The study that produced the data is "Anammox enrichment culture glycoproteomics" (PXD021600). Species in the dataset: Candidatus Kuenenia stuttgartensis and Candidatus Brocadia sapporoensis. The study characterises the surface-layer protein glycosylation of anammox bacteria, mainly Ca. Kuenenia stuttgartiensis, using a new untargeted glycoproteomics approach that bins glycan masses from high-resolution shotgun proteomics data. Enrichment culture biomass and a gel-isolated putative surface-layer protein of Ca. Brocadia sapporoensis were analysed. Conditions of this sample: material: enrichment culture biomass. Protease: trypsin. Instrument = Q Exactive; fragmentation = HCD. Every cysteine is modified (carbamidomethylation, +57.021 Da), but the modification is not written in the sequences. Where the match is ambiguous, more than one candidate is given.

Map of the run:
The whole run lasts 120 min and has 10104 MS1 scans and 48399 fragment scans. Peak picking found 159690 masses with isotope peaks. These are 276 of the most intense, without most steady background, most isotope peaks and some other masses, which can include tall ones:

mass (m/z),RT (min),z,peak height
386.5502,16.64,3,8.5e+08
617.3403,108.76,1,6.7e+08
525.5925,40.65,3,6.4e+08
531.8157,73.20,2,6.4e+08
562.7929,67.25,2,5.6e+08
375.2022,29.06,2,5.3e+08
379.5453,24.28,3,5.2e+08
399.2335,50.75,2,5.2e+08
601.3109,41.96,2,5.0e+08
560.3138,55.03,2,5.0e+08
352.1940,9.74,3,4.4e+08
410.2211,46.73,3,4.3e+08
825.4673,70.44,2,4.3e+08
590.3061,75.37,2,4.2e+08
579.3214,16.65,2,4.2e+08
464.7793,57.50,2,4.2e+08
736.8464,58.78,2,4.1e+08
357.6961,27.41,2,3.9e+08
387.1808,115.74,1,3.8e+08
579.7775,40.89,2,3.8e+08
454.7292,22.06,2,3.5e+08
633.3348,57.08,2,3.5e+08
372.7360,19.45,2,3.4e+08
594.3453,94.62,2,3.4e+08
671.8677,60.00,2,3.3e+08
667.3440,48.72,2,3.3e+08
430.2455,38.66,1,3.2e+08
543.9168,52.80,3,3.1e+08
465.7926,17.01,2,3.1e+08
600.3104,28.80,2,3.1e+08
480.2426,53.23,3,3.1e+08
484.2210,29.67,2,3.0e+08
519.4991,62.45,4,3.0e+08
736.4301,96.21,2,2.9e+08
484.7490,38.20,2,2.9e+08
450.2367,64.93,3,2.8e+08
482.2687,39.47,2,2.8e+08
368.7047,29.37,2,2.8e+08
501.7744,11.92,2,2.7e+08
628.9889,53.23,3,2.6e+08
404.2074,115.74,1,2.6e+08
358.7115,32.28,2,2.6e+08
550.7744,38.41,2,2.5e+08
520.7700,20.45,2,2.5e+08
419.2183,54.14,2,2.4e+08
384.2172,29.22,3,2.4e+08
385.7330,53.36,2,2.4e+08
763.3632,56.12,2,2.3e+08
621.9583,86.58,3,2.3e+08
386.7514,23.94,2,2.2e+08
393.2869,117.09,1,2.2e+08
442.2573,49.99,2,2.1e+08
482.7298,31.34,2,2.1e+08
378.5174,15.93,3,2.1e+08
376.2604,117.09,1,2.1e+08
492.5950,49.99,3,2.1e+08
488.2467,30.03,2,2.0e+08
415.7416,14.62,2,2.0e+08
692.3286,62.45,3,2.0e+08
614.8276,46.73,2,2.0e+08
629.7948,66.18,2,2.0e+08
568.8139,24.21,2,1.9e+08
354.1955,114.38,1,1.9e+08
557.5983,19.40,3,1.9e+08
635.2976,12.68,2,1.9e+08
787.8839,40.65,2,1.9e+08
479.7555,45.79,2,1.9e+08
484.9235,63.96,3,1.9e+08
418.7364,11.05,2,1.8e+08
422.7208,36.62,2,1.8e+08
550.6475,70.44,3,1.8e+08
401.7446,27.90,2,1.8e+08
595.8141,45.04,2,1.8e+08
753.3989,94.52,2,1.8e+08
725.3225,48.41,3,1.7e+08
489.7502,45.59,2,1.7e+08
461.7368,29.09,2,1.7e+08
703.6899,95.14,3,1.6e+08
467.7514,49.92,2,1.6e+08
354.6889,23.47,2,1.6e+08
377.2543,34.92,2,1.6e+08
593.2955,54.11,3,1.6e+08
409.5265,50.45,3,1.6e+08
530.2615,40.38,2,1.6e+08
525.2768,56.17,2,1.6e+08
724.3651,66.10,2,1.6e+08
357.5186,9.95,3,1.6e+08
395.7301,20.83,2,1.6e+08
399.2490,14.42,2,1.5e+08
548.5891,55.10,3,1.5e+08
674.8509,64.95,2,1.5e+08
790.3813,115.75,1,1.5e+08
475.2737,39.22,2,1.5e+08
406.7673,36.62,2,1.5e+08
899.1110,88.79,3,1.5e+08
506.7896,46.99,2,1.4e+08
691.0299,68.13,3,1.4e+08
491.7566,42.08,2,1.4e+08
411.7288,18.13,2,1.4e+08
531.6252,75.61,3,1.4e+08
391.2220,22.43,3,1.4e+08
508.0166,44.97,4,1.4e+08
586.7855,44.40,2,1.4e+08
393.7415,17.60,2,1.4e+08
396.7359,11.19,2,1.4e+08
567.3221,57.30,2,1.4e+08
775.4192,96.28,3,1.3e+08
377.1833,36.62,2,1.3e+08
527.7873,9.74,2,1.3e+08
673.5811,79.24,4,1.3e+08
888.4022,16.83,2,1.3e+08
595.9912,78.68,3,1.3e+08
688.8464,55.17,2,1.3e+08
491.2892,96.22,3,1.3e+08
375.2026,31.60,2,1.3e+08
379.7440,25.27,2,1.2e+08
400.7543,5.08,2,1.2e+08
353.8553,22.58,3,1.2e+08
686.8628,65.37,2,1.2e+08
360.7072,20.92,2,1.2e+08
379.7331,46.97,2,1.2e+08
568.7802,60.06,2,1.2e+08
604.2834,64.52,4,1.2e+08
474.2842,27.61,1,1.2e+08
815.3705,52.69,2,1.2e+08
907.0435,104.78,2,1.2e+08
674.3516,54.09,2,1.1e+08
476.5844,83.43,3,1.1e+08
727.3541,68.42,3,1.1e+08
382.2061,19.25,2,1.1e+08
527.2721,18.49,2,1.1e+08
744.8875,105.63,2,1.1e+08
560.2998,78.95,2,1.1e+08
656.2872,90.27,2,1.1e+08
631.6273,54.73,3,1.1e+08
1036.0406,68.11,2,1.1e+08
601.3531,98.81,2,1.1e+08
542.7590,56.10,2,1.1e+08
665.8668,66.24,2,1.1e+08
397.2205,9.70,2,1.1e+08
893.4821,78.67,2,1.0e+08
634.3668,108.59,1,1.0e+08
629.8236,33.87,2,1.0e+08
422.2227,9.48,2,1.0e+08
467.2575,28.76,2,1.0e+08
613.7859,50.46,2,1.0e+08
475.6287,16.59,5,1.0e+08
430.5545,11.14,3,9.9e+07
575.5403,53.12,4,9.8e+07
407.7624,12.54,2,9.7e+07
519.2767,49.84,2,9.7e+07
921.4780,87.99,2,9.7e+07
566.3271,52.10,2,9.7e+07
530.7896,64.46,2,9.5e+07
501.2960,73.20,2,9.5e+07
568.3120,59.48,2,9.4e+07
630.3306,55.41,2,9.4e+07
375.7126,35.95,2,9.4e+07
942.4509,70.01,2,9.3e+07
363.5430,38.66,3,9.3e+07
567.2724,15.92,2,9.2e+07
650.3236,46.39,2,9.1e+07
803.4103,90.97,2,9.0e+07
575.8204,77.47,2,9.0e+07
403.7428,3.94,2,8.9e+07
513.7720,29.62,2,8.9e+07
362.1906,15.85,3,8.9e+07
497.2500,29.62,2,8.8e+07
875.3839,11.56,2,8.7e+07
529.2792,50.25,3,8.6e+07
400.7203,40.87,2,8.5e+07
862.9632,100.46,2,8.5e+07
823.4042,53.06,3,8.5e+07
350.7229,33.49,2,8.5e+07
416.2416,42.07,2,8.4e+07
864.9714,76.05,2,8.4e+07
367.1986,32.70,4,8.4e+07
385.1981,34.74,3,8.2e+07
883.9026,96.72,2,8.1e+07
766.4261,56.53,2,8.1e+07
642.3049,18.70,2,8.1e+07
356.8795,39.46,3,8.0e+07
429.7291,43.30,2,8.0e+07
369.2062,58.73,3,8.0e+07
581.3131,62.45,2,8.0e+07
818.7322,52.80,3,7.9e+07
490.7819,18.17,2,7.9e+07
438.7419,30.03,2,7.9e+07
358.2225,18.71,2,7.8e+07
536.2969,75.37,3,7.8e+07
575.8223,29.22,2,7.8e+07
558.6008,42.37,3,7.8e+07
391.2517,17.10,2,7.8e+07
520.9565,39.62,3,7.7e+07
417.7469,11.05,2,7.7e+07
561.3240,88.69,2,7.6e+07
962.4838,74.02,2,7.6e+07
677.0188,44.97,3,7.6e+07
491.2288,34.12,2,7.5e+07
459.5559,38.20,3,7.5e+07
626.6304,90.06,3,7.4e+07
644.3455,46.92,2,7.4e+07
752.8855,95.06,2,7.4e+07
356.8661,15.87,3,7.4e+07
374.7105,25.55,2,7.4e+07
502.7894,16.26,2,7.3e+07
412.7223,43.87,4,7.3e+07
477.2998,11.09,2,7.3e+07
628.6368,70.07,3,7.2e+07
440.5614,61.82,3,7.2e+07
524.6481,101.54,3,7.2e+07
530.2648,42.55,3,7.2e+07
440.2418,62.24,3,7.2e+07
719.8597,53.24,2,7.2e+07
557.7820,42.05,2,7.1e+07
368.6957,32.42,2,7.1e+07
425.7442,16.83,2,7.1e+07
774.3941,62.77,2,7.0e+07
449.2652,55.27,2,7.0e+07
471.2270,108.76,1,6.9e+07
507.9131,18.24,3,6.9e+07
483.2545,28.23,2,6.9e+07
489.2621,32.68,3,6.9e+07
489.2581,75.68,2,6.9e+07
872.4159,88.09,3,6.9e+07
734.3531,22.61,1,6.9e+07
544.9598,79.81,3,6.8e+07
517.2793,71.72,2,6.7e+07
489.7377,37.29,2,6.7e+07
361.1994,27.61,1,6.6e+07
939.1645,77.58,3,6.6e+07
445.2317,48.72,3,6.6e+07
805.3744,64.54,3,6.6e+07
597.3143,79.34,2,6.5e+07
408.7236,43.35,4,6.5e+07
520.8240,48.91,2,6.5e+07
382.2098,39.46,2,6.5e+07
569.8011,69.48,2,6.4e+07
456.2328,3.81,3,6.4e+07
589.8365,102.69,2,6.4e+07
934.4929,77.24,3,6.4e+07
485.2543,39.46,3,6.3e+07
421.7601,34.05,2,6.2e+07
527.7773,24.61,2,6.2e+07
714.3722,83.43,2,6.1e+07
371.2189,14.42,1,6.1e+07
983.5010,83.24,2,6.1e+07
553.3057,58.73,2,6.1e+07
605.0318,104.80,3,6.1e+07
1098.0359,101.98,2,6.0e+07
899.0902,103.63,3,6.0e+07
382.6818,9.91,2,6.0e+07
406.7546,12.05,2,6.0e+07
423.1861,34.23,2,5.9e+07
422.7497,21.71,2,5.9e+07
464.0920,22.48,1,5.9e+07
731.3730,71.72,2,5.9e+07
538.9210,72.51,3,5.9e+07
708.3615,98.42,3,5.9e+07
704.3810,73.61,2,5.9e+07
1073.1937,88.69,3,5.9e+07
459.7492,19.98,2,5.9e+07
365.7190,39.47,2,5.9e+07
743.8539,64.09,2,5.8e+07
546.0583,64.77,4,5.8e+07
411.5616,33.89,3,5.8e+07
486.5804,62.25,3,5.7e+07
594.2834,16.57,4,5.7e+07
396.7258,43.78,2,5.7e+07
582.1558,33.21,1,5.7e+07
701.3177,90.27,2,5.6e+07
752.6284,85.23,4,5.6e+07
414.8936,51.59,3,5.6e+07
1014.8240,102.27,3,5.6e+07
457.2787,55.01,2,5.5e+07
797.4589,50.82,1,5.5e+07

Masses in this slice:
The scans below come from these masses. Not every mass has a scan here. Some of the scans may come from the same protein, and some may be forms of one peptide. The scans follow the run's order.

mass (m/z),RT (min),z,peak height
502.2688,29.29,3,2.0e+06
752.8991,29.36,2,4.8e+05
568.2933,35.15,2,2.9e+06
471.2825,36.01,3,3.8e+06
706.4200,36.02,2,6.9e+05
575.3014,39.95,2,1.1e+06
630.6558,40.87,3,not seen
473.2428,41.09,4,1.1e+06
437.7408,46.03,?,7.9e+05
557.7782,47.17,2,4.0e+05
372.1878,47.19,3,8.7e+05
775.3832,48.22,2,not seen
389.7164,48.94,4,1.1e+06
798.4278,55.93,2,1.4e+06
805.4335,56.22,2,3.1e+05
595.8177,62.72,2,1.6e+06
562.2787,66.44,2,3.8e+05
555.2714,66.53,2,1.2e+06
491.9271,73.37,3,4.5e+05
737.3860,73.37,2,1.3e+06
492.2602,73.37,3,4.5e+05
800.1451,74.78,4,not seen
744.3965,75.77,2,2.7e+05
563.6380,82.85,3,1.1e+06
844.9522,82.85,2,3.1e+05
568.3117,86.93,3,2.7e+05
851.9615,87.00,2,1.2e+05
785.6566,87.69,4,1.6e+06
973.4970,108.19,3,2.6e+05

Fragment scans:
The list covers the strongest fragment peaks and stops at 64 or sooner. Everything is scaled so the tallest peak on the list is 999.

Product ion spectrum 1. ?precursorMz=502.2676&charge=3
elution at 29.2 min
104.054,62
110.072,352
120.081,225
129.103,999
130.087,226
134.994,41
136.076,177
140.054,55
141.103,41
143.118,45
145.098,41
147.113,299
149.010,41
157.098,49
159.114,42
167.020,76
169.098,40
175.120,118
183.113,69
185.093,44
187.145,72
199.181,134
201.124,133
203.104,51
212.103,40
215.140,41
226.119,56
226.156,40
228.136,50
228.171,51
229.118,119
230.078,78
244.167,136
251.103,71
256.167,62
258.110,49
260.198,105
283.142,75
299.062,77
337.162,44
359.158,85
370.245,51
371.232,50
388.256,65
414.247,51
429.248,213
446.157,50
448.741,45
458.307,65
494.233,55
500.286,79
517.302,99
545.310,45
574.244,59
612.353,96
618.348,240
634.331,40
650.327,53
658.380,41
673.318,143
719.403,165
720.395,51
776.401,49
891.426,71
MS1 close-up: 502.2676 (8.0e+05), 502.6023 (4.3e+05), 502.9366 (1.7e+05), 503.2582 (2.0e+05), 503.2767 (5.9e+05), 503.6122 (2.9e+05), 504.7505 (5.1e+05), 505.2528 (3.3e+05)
Marked peaks: 147.113 y1, 260.198 y2, 388.256 y3, 517.302 y4, 618.348 y5, 719.403 y6, 228.171 b2, 673.318 b6, 337.162 b6++, 129.103 y1-H2O, 130.087 y1-NH3, 370.245 y3-H2O, 371.232 y3-NH3, 359.158 internal TEQ, 446.157 internal NDTD
Interpretation: VKNDTDLTTEQLK
Chance of being right: 0.99

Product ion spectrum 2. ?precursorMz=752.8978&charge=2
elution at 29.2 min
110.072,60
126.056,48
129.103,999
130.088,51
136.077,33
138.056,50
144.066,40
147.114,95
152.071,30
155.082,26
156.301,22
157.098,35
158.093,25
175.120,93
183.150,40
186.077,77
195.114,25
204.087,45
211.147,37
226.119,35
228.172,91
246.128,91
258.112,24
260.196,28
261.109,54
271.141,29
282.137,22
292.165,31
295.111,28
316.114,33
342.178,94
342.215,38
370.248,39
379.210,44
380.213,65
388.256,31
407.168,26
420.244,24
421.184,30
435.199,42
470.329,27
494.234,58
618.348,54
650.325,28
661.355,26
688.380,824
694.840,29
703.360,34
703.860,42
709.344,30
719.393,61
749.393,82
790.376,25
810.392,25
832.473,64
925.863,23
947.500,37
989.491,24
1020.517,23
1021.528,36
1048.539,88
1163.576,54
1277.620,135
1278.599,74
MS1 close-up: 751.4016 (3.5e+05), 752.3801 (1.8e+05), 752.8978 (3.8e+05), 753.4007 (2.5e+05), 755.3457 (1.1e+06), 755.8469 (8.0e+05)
Same neutral mass as scan 1, in a different charge state and at about the same time. Recurring here: that scan's b2, y1, y2, y3, y5 and y6.
Marked peaks: 147.114 y1, 260.196 y2, 388.256 y3, 618.348 y5, 719.393 y6, 832.473 y7, 947.500 y8, 1048.539 y9, 1163.576 y10, 1277.620 y11, 703.360 y12++, 228.172 b2, 342.215 b3, 129.103 y1-H2O, 130.088 y1-NH3, 694.840 y12-NH3++, 211.147 b2-NH3, 703.860 y12++ isotope
Interpretation: VKNDTDLTTEQLK
Chance of being right: 0.99

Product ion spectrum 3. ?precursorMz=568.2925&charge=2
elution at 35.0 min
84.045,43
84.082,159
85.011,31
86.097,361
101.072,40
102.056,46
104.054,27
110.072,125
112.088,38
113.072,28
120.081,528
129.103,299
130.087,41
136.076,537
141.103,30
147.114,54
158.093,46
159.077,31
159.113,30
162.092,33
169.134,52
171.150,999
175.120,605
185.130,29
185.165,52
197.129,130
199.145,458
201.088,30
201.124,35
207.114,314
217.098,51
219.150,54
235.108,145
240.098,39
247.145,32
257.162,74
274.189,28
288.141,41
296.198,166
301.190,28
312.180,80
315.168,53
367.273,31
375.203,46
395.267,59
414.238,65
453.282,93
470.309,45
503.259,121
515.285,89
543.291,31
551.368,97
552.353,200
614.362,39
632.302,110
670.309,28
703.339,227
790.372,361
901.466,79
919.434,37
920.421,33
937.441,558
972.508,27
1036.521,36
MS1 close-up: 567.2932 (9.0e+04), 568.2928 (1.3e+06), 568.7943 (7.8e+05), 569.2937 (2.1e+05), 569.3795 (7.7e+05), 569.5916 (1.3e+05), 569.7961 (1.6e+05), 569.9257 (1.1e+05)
Marked peaks: 175.120 y1, 375.203 y3, 503.259 y4, 632.302 y5, 703.339 y6, 790.372 y7, 937.441 y8, 199.145 b2, 158.093 y1-NH3, 919.434 y8-H2O, 920.421 y8-NH3, 171.150 a2, 159.077 internal SA, 201.088 internal AE, 207.114 internal FS-CO, 217.098 internal FS-H2O, 219.150 internal VF-CO, 235.108 internal FS, 247.145 internal VF, 84.045 Imm-E-H2O, 101.072 Imm-Q, 102.056 Imm-E, 112.088 Imm-R-NH3, 120.081 Imm-F
Interpretation: VVFSAEQAER
Chance of being right: 0.99

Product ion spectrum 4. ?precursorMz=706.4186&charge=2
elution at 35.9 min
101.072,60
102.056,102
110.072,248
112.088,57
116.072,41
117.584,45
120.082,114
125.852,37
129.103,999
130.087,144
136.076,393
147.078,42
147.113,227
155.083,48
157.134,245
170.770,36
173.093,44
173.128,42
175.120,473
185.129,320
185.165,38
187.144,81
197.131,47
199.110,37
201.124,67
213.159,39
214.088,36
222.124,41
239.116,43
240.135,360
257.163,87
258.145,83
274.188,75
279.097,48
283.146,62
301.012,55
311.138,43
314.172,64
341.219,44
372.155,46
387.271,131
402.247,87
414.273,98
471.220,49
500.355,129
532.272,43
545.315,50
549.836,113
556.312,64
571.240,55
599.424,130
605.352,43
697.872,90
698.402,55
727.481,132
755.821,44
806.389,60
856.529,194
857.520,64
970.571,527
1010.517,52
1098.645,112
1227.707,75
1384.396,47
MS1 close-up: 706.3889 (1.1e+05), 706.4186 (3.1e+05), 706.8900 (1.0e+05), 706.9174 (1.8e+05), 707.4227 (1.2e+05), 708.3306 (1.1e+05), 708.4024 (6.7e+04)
Marked peaks: 175.120 y1, 274.188 y2, 387.271 y3, 500.355 y4, 599.424 y5, 727.481 y6, 856.529 y7, 970.571 y8, 549.836 y9++, 1227.707 y10, 185.129 b2, 314.172 b3, 556.312 b5, 257.163 y2-NH3, 605.352 y10-H2O++, 157.134 a2, 341.219 internal QVI, 372.155 internal NEQ, 471.220 internal NEQV, 101.072 Imm-Q, 102.056 Imm-E, 112.088 Imm-R-NH3
Interpretation: LAEKNEQVILVR
Chance of being right: 0.99

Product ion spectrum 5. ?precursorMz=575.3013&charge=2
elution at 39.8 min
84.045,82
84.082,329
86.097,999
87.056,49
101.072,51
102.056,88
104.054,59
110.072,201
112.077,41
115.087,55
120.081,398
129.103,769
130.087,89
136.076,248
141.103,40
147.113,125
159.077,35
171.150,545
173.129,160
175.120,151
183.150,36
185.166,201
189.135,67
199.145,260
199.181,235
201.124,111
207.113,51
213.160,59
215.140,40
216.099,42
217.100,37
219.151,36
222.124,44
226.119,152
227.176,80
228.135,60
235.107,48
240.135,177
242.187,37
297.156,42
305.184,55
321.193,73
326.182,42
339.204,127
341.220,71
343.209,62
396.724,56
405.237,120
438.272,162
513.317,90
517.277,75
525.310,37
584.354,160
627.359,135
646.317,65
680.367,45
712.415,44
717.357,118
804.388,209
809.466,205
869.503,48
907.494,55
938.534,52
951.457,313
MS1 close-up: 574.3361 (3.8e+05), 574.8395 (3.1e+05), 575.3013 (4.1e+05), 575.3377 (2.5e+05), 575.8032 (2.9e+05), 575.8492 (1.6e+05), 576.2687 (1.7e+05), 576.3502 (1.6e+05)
Compared with scan 3, this peptide measures about 14.02 Da heavier. Recurring here: scan 3's b2 and y1. Shifted by that mass: that scan's y4 to 517.277, y5 to 646.317, y6 to 717.357, y7 to 804.388, y8 to 951.457.
Marked peaks: 175.120 y1, 517.277 y4, 646.317 y5, 717.357 y6, 804.388 y7, 951.457 y8, 199.145 b2, 171.150 a2, 84.045 Imm-E-H2O, 101.072 Imm-Q, 102.056 Imm-E, 120.081 Imm-F
Interpretation: VVFSAEQAE[Methyl]R
Chance of being right: 0.75
Competing matches: VVFSAEQAER[Methyl] [0.10]
Same sequence; the site is what is uncertain.

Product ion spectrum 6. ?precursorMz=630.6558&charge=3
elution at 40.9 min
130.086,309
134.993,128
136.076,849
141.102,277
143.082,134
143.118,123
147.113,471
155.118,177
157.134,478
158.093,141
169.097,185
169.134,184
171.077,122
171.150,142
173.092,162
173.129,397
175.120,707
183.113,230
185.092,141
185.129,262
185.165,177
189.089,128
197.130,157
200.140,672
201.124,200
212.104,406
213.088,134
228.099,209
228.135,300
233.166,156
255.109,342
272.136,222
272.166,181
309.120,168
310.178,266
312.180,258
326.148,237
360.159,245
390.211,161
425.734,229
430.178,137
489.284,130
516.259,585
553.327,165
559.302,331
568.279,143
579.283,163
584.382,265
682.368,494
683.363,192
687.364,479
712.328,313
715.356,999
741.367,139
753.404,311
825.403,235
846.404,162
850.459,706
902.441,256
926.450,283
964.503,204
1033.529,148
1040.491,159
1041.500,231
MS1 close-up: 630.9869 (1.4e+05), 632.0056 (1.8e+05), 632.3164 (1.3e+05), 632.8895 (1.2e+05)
Marked peaks: 175.120 y1, 312.180 y2, 553.327 y4, 682.368 y5, 753.404 y6, 850.459 y7, 425.734 y7++, 964.503 y8, 715.356 b6, 926.450 b8, 1040.491 b9, 158.093 a2, 687.364 a6, 326.148 internal PNN
Interpretation: NAREPFPNNPAEQLHR
Chance of being right: 0.99

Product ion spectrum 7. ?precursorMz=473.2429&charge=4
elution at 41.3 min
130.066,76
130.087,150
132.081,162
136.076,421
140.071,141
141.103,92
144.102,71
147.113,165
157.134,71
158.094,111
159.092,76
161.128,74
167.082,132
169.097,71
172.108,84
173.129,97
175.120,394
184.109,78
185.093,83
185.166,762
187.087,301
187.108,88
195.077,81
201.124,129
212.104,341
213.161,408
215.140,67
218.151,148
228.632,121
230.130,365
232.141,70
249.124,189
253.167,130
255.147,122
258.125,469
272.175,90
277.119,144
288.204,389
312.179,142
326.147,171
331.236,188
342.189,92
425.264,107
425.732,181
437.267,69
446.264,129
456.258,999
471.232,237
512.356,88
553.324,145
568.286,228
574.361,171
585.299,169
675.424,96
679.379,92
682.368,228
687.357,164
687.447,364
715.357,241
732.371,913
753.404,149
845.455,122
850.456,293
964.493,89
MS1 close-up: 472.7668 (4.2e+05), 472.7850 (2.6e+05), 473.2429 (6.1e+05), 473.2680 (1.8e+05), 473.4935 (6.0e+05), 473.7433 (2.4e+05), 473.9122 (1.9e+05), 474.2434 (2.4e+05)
The same neutral mass as scan 6, in a different charge state and at about the same time. Shared peaks include that scan's y1, y2, y4, y5, y6, y7, y7++ and y8.
Marked peaks: 175.120 y1, 312.179 y2, 425.264 y3, 553.324 y4, 682.368 y5, 753.404 y6, 850.456 y7, 425.732 y7++, 964.493 y8, 342.189 b3, 471.232 b4, 568.286 b5, 715.357 b6, 158.094 a2, 687.357 a6, 326.147 internal PNN
Interpretation: NAREPFPNNPAEQLHR
Chance of being right: 0.99
Another precursor seems to contribute: VLFEPSPR, charge 2, m/z 472.77; its peaks: 213.161 b2, 272.175 y2, 456.258 y4, 585.299 y5, 732.371 y6, 845.455 y7

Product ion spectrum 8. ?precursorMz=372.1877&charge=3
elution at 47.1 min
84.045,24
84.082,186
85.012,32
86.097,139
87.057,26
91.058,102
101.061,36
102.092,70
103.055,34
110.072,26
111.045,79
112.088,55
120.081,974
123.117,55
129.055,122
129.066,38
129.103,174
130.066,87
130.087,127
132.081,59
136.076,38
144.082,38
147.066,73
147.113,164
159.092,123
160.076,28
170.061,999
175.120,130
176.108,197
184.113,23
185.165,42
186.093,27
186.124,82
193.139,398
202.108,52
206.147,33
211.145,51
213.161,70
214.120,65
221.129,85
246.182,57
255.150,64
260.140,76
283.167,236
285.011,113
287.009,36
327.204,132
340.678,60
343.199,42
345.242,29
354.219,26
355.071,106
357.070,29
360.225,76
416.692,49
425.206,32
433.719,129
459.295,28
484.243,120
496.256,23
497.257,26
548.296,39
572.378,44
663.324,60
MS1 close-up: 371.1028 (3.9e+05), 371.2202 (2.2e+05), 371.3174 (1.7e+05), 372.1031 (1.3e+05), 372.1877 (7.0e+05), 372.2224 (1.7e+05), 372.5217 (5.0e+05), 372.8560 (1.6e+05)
Marked peaks: 175.120 y1, 283.167 y4++, 340.678 y5++, 433.719 y6++, 484.243 y7++, 548.296 y4-NH3, 663.324 y5-NH3, 425.206 y6-NH3++, 221.129 a2, 112.088 Imm-R-NH3, 120.081 Imm-F, 136.076 Imm-Y, 159.092 Imm-W
Interpretation: FTWDAYRR
Chance of being right: 0.99

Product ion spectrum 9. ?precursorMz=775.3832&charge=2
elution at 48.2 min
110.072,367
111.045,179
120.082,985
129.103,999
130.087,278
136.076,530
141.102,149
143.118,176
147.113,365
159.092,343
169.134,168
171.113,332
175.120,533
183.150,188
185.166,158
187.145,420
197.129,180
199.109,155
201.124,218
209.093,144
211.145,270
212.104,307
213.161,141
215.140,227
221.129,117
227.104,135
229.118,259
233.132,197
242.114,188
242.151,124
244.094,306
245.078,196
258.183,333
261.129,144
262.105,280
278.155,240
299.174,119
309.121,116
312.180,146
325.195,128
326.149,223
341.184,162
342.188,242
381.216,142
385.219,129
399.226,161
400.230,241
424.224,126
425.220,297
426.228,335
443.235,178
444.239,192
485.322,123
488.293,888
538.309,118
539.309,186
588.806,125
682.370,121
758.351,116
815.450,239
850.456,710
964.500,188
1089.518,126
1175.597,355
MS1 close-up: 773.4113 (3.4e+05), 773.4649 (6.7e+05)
Marked peaks: 175.120 y1, 312.180 y2, 682.370 y5, 850.456 y7, 964.500 y8, 1175.597 y10, 227.104 b2, 209.093 b2-H2O, 199.109 a2, 326.149 internal PNN, 110.072 Imm-H, 120.082 Imm-F
Interpretation: EPFPNNPAEQLHR with an M+1 precursor
Chance of being right: 0.99

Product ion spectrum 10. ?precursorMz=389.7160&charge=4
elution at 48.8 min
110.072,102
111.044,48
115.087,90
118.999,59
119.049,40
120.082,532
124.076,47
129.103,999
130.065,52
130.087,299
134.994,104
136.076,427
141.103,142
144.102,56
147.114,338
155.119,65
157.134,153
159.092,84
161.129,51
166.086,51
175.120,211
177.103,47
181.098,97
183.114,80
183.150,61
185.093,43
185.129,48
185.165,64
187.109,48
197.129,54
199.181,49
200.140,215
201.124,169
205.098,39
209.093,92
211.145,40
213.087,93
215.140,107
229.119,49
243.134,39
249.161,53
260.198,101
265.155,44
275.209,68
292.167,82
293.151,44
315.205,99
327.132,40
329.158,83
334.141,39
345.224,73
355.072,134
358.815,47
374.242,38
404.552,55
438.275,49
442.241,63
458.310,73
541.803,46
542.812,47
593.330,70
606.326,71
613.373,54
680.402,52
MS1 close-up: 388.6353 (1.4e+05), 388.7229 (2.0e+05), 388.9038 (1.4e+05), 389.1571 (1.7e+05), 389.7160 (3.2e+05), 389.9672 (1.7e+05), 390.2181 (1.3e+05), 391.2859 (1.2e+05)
Marked peaks: 147.114 y1, 275.209 y2, 438.275 y3, 680.402 y5, 129.103 y1-H2O, 130.087 y1-NH3, 541.803 y8-H2O++, 606.326 y9-H2O++, 200.140 a2, 136.076 Imm-Y
Interpretation: NIVEEYKEIYKK
Chance of being right: 0.90

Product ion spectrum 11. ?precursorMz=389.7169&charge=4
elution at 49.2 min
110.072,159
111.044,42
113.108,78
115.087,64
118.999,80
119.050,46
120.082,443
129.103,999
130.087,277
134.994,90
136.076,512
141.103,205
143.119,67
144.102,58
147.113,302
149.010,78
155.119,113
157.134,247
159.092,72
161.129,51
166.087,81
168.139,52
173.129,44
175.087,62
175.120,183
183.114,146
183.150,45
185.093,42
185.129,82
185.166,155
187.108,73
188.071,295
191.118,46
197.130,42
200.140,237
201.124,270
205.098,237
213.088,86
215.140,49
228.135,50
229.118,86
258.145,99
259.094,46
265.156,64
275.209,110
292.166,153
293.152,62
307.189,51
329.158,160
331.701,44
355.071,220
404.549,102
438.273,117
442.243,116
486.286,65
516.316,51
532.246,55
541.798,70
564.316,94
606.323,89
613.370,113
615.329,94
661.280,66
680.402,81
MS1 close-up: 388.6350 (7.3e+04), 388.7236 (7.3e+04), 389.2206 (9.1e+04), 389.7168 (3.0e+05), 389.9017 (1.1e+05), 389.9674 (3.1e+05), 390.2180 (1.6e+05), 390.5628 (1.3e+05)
The same precursor as scan 10 and at about the same time. The peaks in common include that scan's y1, y2, y3 and y5.
Marked peaks: 147.113 y1, 275.209 y2, 438.273 y3, 680.402 y5, 486.286 y7++, 615.329 y9++, 228.135 b2, 129.103 y1-H2O, 130.087 y1-NH3, 331.701 y5-H2O++, 541.798 y8-H2O++, 606.323 y9-H2O++, 200.140 a2, 136.076 Imm-Y
Interpretation: NIVEEYKEIYKK
Chance of being right: 0.99

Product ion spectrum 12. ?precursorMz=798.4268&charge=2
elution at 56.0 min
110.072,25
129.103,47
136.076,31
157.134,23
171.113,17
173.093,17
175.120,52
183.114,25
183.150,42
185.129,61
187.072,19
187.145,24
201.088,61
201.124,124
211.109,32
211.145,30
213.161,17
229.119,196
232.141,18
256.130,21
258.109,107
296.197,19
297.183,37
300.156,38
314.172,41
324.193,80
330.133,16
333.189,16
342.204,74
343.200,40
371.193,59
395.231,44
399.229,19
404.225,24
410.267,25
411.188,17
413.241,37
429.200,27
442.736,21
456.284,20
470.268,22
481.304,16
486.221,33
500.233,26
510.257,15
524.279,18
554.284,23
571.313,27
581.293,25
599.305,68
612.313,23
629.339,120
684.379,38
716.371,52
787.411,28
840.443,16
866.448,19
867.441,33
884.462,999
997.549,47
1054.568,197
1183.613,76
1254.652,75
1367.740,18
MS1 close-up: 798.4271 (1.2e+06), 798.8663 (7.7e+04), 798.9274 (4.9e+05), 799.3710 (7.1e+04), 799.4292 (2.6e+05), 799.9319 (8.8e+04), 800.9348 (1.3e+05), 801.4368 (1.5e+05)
Marked peaks: 175.120 y1, 232.141 y2, 333.189 y3, 404.225 y4, 629.339 y7, 716.371 y8, 787.411 y9, 884.462 y10, 442.736 y10++, 997.549 y11, 1054.568 y12, 1183.613 y13, 1254.652 y14, 1367.740 y15, 229.119 b2, 342.204 b3, 413.241 b4, 599.305 b6, 612.313 y7-NH3, 866.448 y10-H2O, 867.441 y10-NH3, 211.109 b2-H2O, 324.193 b3-H2O, 395.231 b4-H2O, 524.279 b5-H2O, 581.293 b6-H2O, 201.124 a2, 571.313 a6, 157.134 internal IA-CO, 171.113 internal GL, 173.093 internal AT, 183.150 internal LP-CO, 185.129 internal IA, 187.072 internal EG, 201.088 internal AE, 211.145 internal LP, 213.161 internal VI, 256.130 internal PAS, 258.109 internal AEG, 300.156 internal EGL, 314.172 internal IAE, 371.193 internal IAEG
Interpretation: EVIAEGLPASPGAATGR
Chance of being right: 0.99

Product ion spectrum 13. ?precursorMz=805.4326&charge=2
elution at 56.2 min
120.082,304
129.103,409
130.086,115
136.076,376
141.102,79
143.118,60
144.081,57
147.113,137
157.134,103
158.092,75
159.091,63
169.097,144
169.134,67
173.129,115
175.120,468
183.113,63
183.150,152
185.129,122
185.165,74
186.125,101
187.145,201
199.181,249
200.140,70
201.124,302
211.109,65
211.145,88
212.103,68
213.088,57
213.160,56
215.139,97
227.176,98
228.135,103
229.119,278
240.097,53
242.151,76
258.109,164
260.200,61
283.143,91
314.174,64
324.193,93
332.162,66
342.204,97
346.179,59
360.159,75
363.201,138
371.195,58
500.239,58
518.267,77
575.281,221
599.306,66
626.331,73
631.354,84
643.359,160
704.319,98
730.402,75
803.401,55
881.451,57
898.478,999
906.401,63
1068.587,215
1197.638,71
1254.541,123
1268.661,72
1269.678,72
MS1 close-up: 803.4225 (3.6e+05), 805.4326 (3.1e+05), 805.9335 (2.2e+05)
Marked peaks: no ion series assigned
Interpretation: unidentified

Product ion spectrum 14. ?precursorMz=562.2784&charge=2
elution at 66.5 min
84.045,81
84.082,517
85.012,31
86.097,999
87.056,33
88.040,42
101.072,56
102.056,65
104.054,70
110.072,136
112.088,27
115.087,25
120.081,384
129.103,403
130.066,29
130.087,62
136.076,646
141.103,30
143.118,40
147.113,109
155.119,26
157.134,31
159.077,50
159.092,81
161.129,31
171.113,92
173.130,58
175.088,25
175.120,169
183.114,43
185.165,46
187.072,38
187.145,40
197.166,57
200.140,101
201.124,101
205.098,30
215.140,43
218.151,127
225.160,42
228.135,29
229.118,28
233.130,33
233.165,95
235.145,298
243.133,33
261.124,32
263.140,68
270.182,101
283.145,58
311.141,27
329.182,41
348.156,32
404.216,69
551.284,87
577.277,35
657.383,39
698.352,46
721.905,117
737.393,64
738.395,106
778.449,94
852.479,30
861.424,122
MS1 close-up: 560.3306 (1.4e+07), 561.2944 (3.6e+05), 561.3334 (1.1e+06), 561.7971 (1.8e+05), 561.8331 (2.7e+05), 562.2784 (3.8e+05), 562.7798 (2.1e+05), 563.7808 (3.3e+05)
Marked peaks: no ion series assigned
Interpretation: unassigned

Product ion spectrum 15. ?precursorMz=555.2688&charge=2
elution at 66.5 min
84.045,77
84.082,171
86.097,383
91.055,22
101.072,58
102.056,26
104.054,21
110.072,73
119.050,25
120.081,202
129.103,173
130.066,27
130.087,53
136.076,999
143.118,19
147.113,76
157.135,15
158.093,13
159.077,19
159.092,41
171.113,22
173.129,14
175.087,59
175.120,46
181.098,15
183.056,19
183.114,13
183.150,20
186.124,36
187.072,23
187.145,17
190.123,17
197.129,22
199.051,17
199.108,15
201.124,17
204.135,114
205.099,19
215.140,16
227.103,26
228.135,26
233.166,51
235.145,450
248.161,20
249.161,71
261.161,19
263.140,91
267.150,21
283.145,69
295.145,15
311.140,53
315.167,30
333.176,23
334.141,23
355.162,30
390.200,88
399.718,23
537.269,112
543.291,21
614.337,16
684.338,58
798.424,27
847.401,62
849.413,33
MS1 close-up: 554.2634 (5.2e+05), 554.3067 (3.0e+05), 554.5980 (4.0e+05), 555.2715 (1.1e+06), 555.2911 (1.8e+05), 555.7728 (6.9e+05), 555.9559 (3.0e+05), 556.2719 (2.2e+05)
Marked peaks: 147.113 y1, 204.135 y2, 333.176 y3, 390.200 y4, 537.269 y5, 684.338 y6, 847.401 y7, 263.140 b2, 129.103 y1-H2O, 130.087 y1-NH3, 186.124 y2-H2O, 315.167 y3-H2O, 235.145 a2, 159.077 internal GE-CO, 187.072 internal GE, 205.099 internal FG, 267.150 internal FF-CO, 283.145 internal YF-CO, 295.145 internal FF, 311.140 internal YF, 334.141 internal FGE, 84.045 Imm-E-H2O, 84.082 Imm-K-NH3, 102.056 Imm-E, 120.081 Imm-F, 136.076 Imm-Y
Interpretation: YVYFFGEGK
Chance of being right: 0.99

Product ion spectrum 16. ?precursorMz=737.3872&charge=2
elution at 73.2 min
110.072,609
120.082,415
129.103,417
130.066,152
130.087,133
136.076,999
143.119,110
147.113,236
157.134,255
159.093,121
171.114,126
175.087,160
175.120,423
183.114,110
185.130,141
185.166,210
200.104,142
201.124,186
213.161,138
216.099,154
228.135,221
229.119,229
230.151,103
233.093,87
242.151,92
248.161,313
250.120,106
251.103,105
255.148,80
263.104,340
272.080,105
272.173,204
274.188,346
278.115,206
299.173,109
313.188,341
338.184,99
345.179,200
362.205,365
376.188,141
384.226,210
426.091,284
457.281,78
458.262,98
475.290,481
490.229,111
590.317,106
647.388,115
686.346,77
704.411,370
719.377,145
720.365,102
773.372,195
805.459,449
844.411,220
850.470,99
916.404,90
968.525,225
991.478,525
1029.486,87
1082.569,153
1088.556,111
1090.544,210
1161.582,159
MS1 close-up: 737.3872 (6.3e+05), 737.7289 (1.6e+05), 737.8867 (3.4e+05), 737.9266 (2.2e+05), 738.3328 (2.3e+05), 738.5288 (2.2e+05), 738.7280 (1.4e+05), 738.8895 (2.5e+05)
Marked peaks: 175.120 y1, 272.173 y2, 686.346 y5, 773.372 y6, 844.411 y7, 991.478 y8, 1090.544 y9, 1161.582 y10, 185.130 b2, 313.188 b3, 384.226 b4, 1088.556 b10, 255.148 y2-NH3, 157.134 a2, 299.173 internal QAV, 120.082 Imm-F, 159.093 Imm-W
Interpretation: AIQAVFASWNNPR
Chance of being right: 0.99

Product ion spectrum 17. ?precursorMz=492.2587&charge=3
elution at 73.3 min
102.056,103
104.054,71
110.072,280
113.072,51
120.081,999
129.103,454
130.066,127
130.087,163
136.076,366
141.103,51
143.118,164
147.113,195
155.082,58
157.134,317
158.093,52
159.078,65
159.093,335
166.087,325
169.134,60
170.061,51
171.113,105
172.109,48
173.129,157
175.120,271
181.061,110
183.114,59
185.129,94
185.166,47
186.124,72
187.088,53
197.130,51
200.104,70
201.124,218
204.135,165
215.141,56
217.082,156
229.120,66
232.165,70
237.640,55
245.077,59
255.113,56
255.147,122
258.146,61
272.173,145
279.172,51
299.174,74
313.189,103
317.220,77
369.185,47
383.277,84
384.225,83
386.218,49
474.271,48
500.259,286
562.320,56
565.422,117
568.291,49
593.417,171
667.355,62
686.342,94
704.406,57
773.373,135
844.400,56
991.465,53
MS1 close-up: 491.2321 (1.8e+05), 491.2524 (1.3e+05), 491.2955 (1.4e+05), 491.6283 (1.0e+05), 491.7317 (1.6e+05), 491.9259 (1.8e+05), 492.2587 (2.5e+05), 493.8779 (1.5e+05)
Marked peaks: 175.120 y1, 272.173 y2, 386.218 y3, 500.259 y4, 686.342 y5, 773.373 y6, 844.400 y7, 185.129 b2, 313.189 b3, 384.225 b4, 158.093 y1-NH3, 255.147 y2-NH3, 369.185 y3-NH3, 157.134 a2, 299.174 internal QAV, 120.081 Imm-F, 159.093 Imm-W
Interpretation: AIQAVFASWNNPR with an M+1 precursor
Chance of being right: 0.99

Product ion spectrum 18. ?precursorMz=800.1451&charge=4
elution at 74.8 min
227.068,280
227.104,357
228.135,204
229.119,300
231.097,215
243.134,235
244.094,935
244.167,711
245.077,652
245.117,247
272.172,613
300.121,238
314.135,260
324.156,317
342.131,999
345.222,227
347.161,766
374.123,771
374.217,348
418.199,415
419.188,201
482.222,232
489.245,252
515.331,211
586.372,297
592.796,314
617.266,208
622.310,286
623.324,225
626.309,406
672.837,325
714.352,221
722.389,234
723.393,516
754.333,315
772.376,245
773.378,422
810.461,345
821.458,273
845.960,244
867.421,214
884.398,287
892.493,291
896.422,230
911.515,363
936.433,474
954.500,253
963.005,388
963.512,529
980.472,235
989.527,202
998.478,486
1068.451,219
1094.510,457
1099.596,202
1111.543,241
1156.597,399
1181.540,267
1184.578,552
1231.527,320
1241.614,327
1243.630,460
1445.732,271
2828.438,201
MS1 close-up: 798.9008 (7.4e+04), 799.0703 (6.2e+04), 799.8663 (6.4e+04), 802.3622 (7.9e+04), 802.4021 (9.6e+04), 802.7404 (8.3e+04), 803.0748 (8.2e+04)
Marked peaks: 345.222 y3, 515.331 y5, 586.372 y6, 810.461 y8, 911.515 y9, 1156.597 y12, 1243.630 y13, 622.310 y13++, 672.837 y14++, 1445.732 y15, 1184.578 y24++, 231.097 b2, 714.352 y15-H2O++, 963.512 y20-H2O++, 300.121 b3-H2O, 754.333 b7-H2O, 867.421 b17-H2O++, 228.135 internal IGG, 314.135 internal SPE, 342.131 internal PED
Interpretation: ETSPEDIGGMHVSQGILTTSGGMTSHAAVVAR with an M+1 precursor
Chance of being right: 0.90

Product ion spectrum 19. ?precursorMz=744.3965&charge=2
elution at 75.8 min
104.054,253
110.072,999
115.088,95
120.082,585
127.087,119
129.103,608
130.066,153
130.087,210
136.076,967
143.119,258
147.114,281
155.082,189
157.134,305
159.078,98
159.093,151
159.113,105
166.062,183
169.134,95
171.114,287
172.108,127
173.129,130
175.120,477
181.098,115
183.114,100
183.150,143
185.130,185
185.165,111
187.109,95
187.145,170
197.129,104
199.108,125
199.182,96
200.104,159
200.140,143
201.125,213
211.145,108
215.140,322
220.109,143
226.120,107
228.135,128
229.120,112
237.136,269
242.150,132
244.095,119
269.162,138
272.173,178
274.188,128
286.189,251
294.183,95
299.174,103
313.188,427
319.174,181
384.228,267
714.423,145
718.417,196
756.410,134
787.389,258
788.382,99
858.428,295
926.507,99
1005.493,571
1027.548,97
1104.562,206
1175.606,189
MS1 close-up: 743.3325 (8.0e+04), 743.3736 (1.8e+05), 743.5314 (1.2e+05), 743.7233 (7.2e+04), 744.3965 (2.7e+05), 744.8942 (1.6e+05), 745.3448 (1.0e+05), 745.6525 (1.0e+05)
Relative to scan 16, this peptide measures about 14.02 Da heavier. Recurring here: scan 16's b2, b3 and b4. Shifted by that mass: scan 16's y2 to 286.189, y6 to 787.389, y7 to 858.428, y8 to 1005.493, y9 to 1104.562.
Marked peaks: 286.189 y2, 787.389 y6, 858.428 y7, 1005.493 y8, 1104.562 y9, 1175.606 y10, 185.130 b2, 313.188 b3, 384.228 b4, 172.108 y1-NH3, 269.162 y2-NH3, 157.134 a2, 299.174 internal QAV, 120.082 Imm-F, 159.093 Imm-W
Interpretation: AIQAVFASWNNPR[Methyl]
Chance of being right: 0.75

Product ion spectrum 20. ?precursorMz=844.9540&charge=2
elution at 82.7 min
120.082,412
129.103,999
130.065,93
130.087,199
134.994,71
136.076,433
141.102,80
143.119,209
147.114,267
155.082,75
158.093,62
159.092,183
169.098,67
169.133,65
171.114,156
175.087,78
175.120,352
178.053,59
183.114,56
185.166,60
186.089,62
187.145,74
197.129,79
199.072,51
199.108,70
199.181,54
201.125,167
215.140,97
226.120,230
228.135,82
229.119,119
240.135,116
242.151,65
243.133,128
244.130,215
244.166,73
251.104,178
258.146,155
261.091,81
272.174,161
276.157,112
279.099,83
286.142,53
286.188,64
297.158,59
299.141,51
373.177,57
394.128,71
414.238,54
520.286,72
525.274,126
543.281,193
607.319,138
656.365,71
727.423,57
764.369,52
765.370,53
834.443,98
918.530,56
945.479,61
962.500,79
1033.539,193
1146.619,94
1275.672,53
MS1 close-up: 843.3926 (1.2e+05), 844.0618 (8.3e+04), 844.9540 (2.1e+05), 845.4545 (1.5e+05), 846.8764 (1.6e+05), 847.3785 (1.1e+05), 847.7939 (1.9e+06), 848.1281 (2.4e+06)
Marked peaks: 147.114 y1, 276.157 y2, 520.286 y4, 607.319 y5, 834.443 y7, 962.500 y8, 1033.539 y9, 1146.619 y10, 1275.672 y11, 171.114 b2, 286.142 b3, 414.238 b4, 543.281 b5, 656.365 b6, 129.103 y1-H2O, 130.087 y1-NH3, 945.479 y8-NH3, 525.274 b5-H2O, 143.119 a2, 258.146 a3, 373.177 internal DKE
Interpretation: GLDKEIAQNLSMLEK
Chance of being right: 0.99

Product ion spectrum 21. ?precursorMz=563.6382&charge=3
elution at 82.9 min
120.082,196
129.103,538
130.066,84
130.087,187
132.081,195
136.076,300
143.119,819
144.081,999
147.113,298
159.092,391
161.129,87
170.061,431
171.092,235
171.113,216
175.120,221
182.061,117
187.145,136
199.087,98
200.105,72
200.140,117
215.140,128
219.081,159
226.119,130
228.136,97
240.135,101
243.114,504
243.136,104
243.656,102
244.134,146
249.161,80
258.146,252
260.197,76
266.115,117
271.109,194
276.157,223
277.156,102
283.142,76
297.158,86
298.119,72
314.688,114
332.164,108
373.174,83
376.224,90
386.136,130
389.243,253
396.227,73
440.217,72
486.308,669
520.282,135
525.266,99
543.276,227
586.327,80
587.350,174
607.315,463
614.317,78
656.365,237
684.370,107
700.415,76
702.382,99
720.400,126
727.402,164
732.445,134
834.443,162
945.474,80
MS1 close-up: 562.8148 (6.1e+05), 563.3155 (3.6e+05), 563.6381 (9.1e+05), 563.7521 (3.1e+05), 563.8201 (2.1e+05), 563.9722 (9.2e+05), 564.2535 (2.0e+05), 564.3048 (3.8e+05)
The same neutral mass as scan 20, at another charge and at about the same time. Shared peaks include scan 20's b2, b5, b6, y1, y2, y4, y5 and y7.
Marked peaks: 147.113 y1, 276.157 y2, 389.243 y3, 520.282 y4, 607.315 y5, 720.400 y6, 834.443 y7, 702.382 y12++, 171.113 b2, 543.276 b5, 656.365 b6, 727.402 b7, 129.103 y1-H2O, 130.087 y1-NH3, 945.474 y8-NH3, 396.227 b4-H2O, 525.266 b5-H2O, 143.119 a2, 258.146 a3, 332.164 internal LSM, 373.174 internal DKE
Interpretation: GLDKEIAQNLSMLEK
Chance of being right: 0.99

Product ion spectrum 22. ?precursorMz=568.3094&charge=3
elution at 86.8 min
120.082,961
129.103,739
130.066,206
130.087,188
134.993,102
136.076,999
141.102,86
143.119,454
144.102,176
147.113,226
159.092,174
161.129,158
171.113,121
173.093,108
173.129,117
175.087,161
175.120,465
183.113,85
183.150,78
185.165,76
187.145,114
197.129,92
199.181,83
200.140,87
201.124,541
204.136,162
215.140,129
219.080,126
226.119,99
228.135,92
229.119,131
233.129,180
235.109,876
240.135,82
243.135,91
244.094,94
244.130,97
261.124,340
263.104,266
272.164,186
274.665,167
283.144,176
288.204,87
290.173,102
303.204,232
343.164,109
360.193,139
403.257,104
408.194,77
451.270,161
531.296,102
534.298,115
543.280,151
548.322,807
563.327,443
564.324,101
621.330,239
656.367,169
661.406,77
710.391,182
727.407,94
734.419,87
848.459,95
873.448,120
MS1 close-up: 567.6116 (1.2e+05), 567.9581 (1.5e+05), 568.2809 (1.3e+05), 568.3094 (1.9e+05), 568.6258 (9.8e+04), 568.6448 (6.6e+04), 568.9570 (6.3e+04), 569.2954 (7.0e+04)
Compared with scan 20, this peptide measures about 14.01 Da heavier. The peaks in common include that scan's b2, b5, b6 and y1. Moved by the same mass: that scan's y2 to 290.173, y4 to 534.298, y5 to 621.330, y7 to 848.459.
Marked peaks: 147.113 y1, 290.173 y2, 403.257 y3, 534.298 y4, 621.330 y5, 734.419 y6, 848.459 y7, 171.113 b2, 543.280 b5, 656.367 b6, 727.407 b7, 129.103 y1-H2O, 130.087 y1-NH3, 272.164 y2-H2O, 143.119 a2
Interpretation: GLDKEIAQNLSMLE[Methyl]K
Chance of being right: 0.85

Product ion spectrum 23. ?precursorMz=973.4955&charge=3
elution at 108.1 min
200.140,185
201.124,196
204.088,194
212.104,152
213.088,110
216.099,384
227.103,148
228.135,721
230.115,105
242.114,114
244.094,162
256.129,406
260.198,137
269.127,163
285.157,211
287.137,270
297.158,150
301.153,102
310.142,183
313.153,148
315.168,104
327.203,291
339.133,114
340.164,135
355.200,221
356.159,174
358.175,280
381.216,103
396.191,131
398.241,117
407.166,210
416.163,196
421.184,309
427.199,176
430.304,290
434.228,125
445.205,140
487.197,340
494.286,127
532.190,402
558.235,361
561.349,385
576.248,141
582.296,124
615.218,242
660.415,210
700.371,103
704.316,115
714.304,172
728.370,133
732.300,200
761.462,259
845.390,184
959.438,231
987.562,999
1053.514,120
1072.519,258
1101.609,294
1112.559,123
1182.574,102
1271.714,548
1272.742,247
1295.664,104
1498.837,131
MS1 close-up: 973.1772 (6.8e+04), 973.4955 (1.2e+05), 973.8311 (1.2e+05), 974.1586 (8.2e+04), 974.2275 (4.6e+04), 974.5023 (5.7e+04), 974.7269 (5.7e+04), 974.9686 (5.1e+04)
Marked peaks: 260.198 y2, 430.304 y4, 561.349 y5, 660.415 y6, 761.462 y7, 987.562 y9, 494.286 y9++, 1101.609 y10, 1271.714 y12, 1498.837 y14, 216.099 b3, 287.137 b4, 358.175 b5, 445.205 b6, 576.248 b7, 269.127 b4-H2O, 340.164 b5-H2O, 427.199 b6-H2O, 558.235 b7-H2O, 212.104 internal AAS-H2O, 230.115 internal AAS, 285.157 internal NLG, 301.153 internal AAAS, 327.203 internal VLN, 398.241 internal LNLG, 532.190 internal PGMMD
Interpretation: SGAAASMPGMMDTVLNLGLNPETVMGLIK
Chance of being right: 0.99

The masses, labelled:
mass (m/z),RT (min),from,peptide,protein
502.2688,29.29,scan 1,VKNDTDLTTEQLK,ppsA
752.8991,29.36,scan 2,VKNDTDLTTEQLK,ppsA
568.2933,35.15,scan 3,VVFSAEQAER,ppsA
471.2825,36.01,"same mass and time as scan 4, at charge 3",LAEKNEQVILVR,ppsA
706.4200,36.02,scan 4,LAEKNEQVILVR,ppsA
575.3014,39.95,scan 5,VVFSAEQAE[Methyl]R (site uncertain),ppsA
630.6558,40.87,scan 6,NAREPFPNNPAEQLHR,ppsA
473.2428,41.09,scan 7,NAREPFPNNPAEQLHR,ppsA
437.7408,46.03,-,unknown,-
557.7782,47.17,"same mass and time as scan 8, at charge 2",FTWDAYRR,ppsA
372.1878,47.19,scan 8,FTWDAYRR,ppsA
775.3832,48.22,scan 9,EPFPNNPAEQLHR with an M+1 precursor,ppsA
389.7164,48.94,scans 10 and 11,NIVEEYKEIYKK,ppsA
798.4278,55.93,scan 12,EVIAEGLPASPGAATGR,ppsA
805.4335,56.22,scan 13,unknown,-
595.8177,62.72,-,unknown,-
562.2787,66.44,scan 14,unknown,-
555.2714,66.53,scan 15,YVYFFGEGK,ppsA
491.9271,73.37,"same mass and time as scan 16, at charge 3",AIQAVFASWNNPR,ppsA
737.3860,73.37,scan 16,AIQAVFASWNNPR,ppsA
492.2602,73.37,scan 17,AIQAVFASWNNPR with an M+1 precursor,ppsA
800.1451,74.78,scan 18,ETSPEDIGGMHVSQGILTTSGGMTSHAAVVAR with an M+1 precursor,ppsA
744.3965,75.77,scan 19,AIQAVFASWNNPR[Methyl] (uncertain),"ppsA, if the peptide is right"
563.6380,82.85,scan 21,GLDKEIAQNLSMLEK,ppsA
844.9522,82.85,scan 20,GLDKEIAQNLSMLEK,ppsA
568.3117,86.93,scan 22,GLDKEIAQNLSMLE[Methyl]K,ppsA
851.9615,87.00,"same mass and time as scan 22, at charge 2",GLDKEIAQNLSMLE[Methyl]K,ppsA
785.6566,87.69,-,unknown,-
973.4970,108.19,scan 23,SGAAASMPGMMDTVLNLGLNPETVMGLIK,ppsA

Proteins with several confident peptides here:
- Scans 1, 2, 3, 4, 5, 6, 7, 8, 9, 10, 11, 12, 15, 16, 17, 18, 20, 21, 22 and 23: 13 peptides of Pyruvate, phosphate dikinase (ppsA, Q1Q177, Kuenenia stuttgartiensis). These scans cover residues 5-13, 65-79, 98-126, 133-140, 170-223, 392-430 and 432-463 of its 922 residues. Scan 19 may belong here too.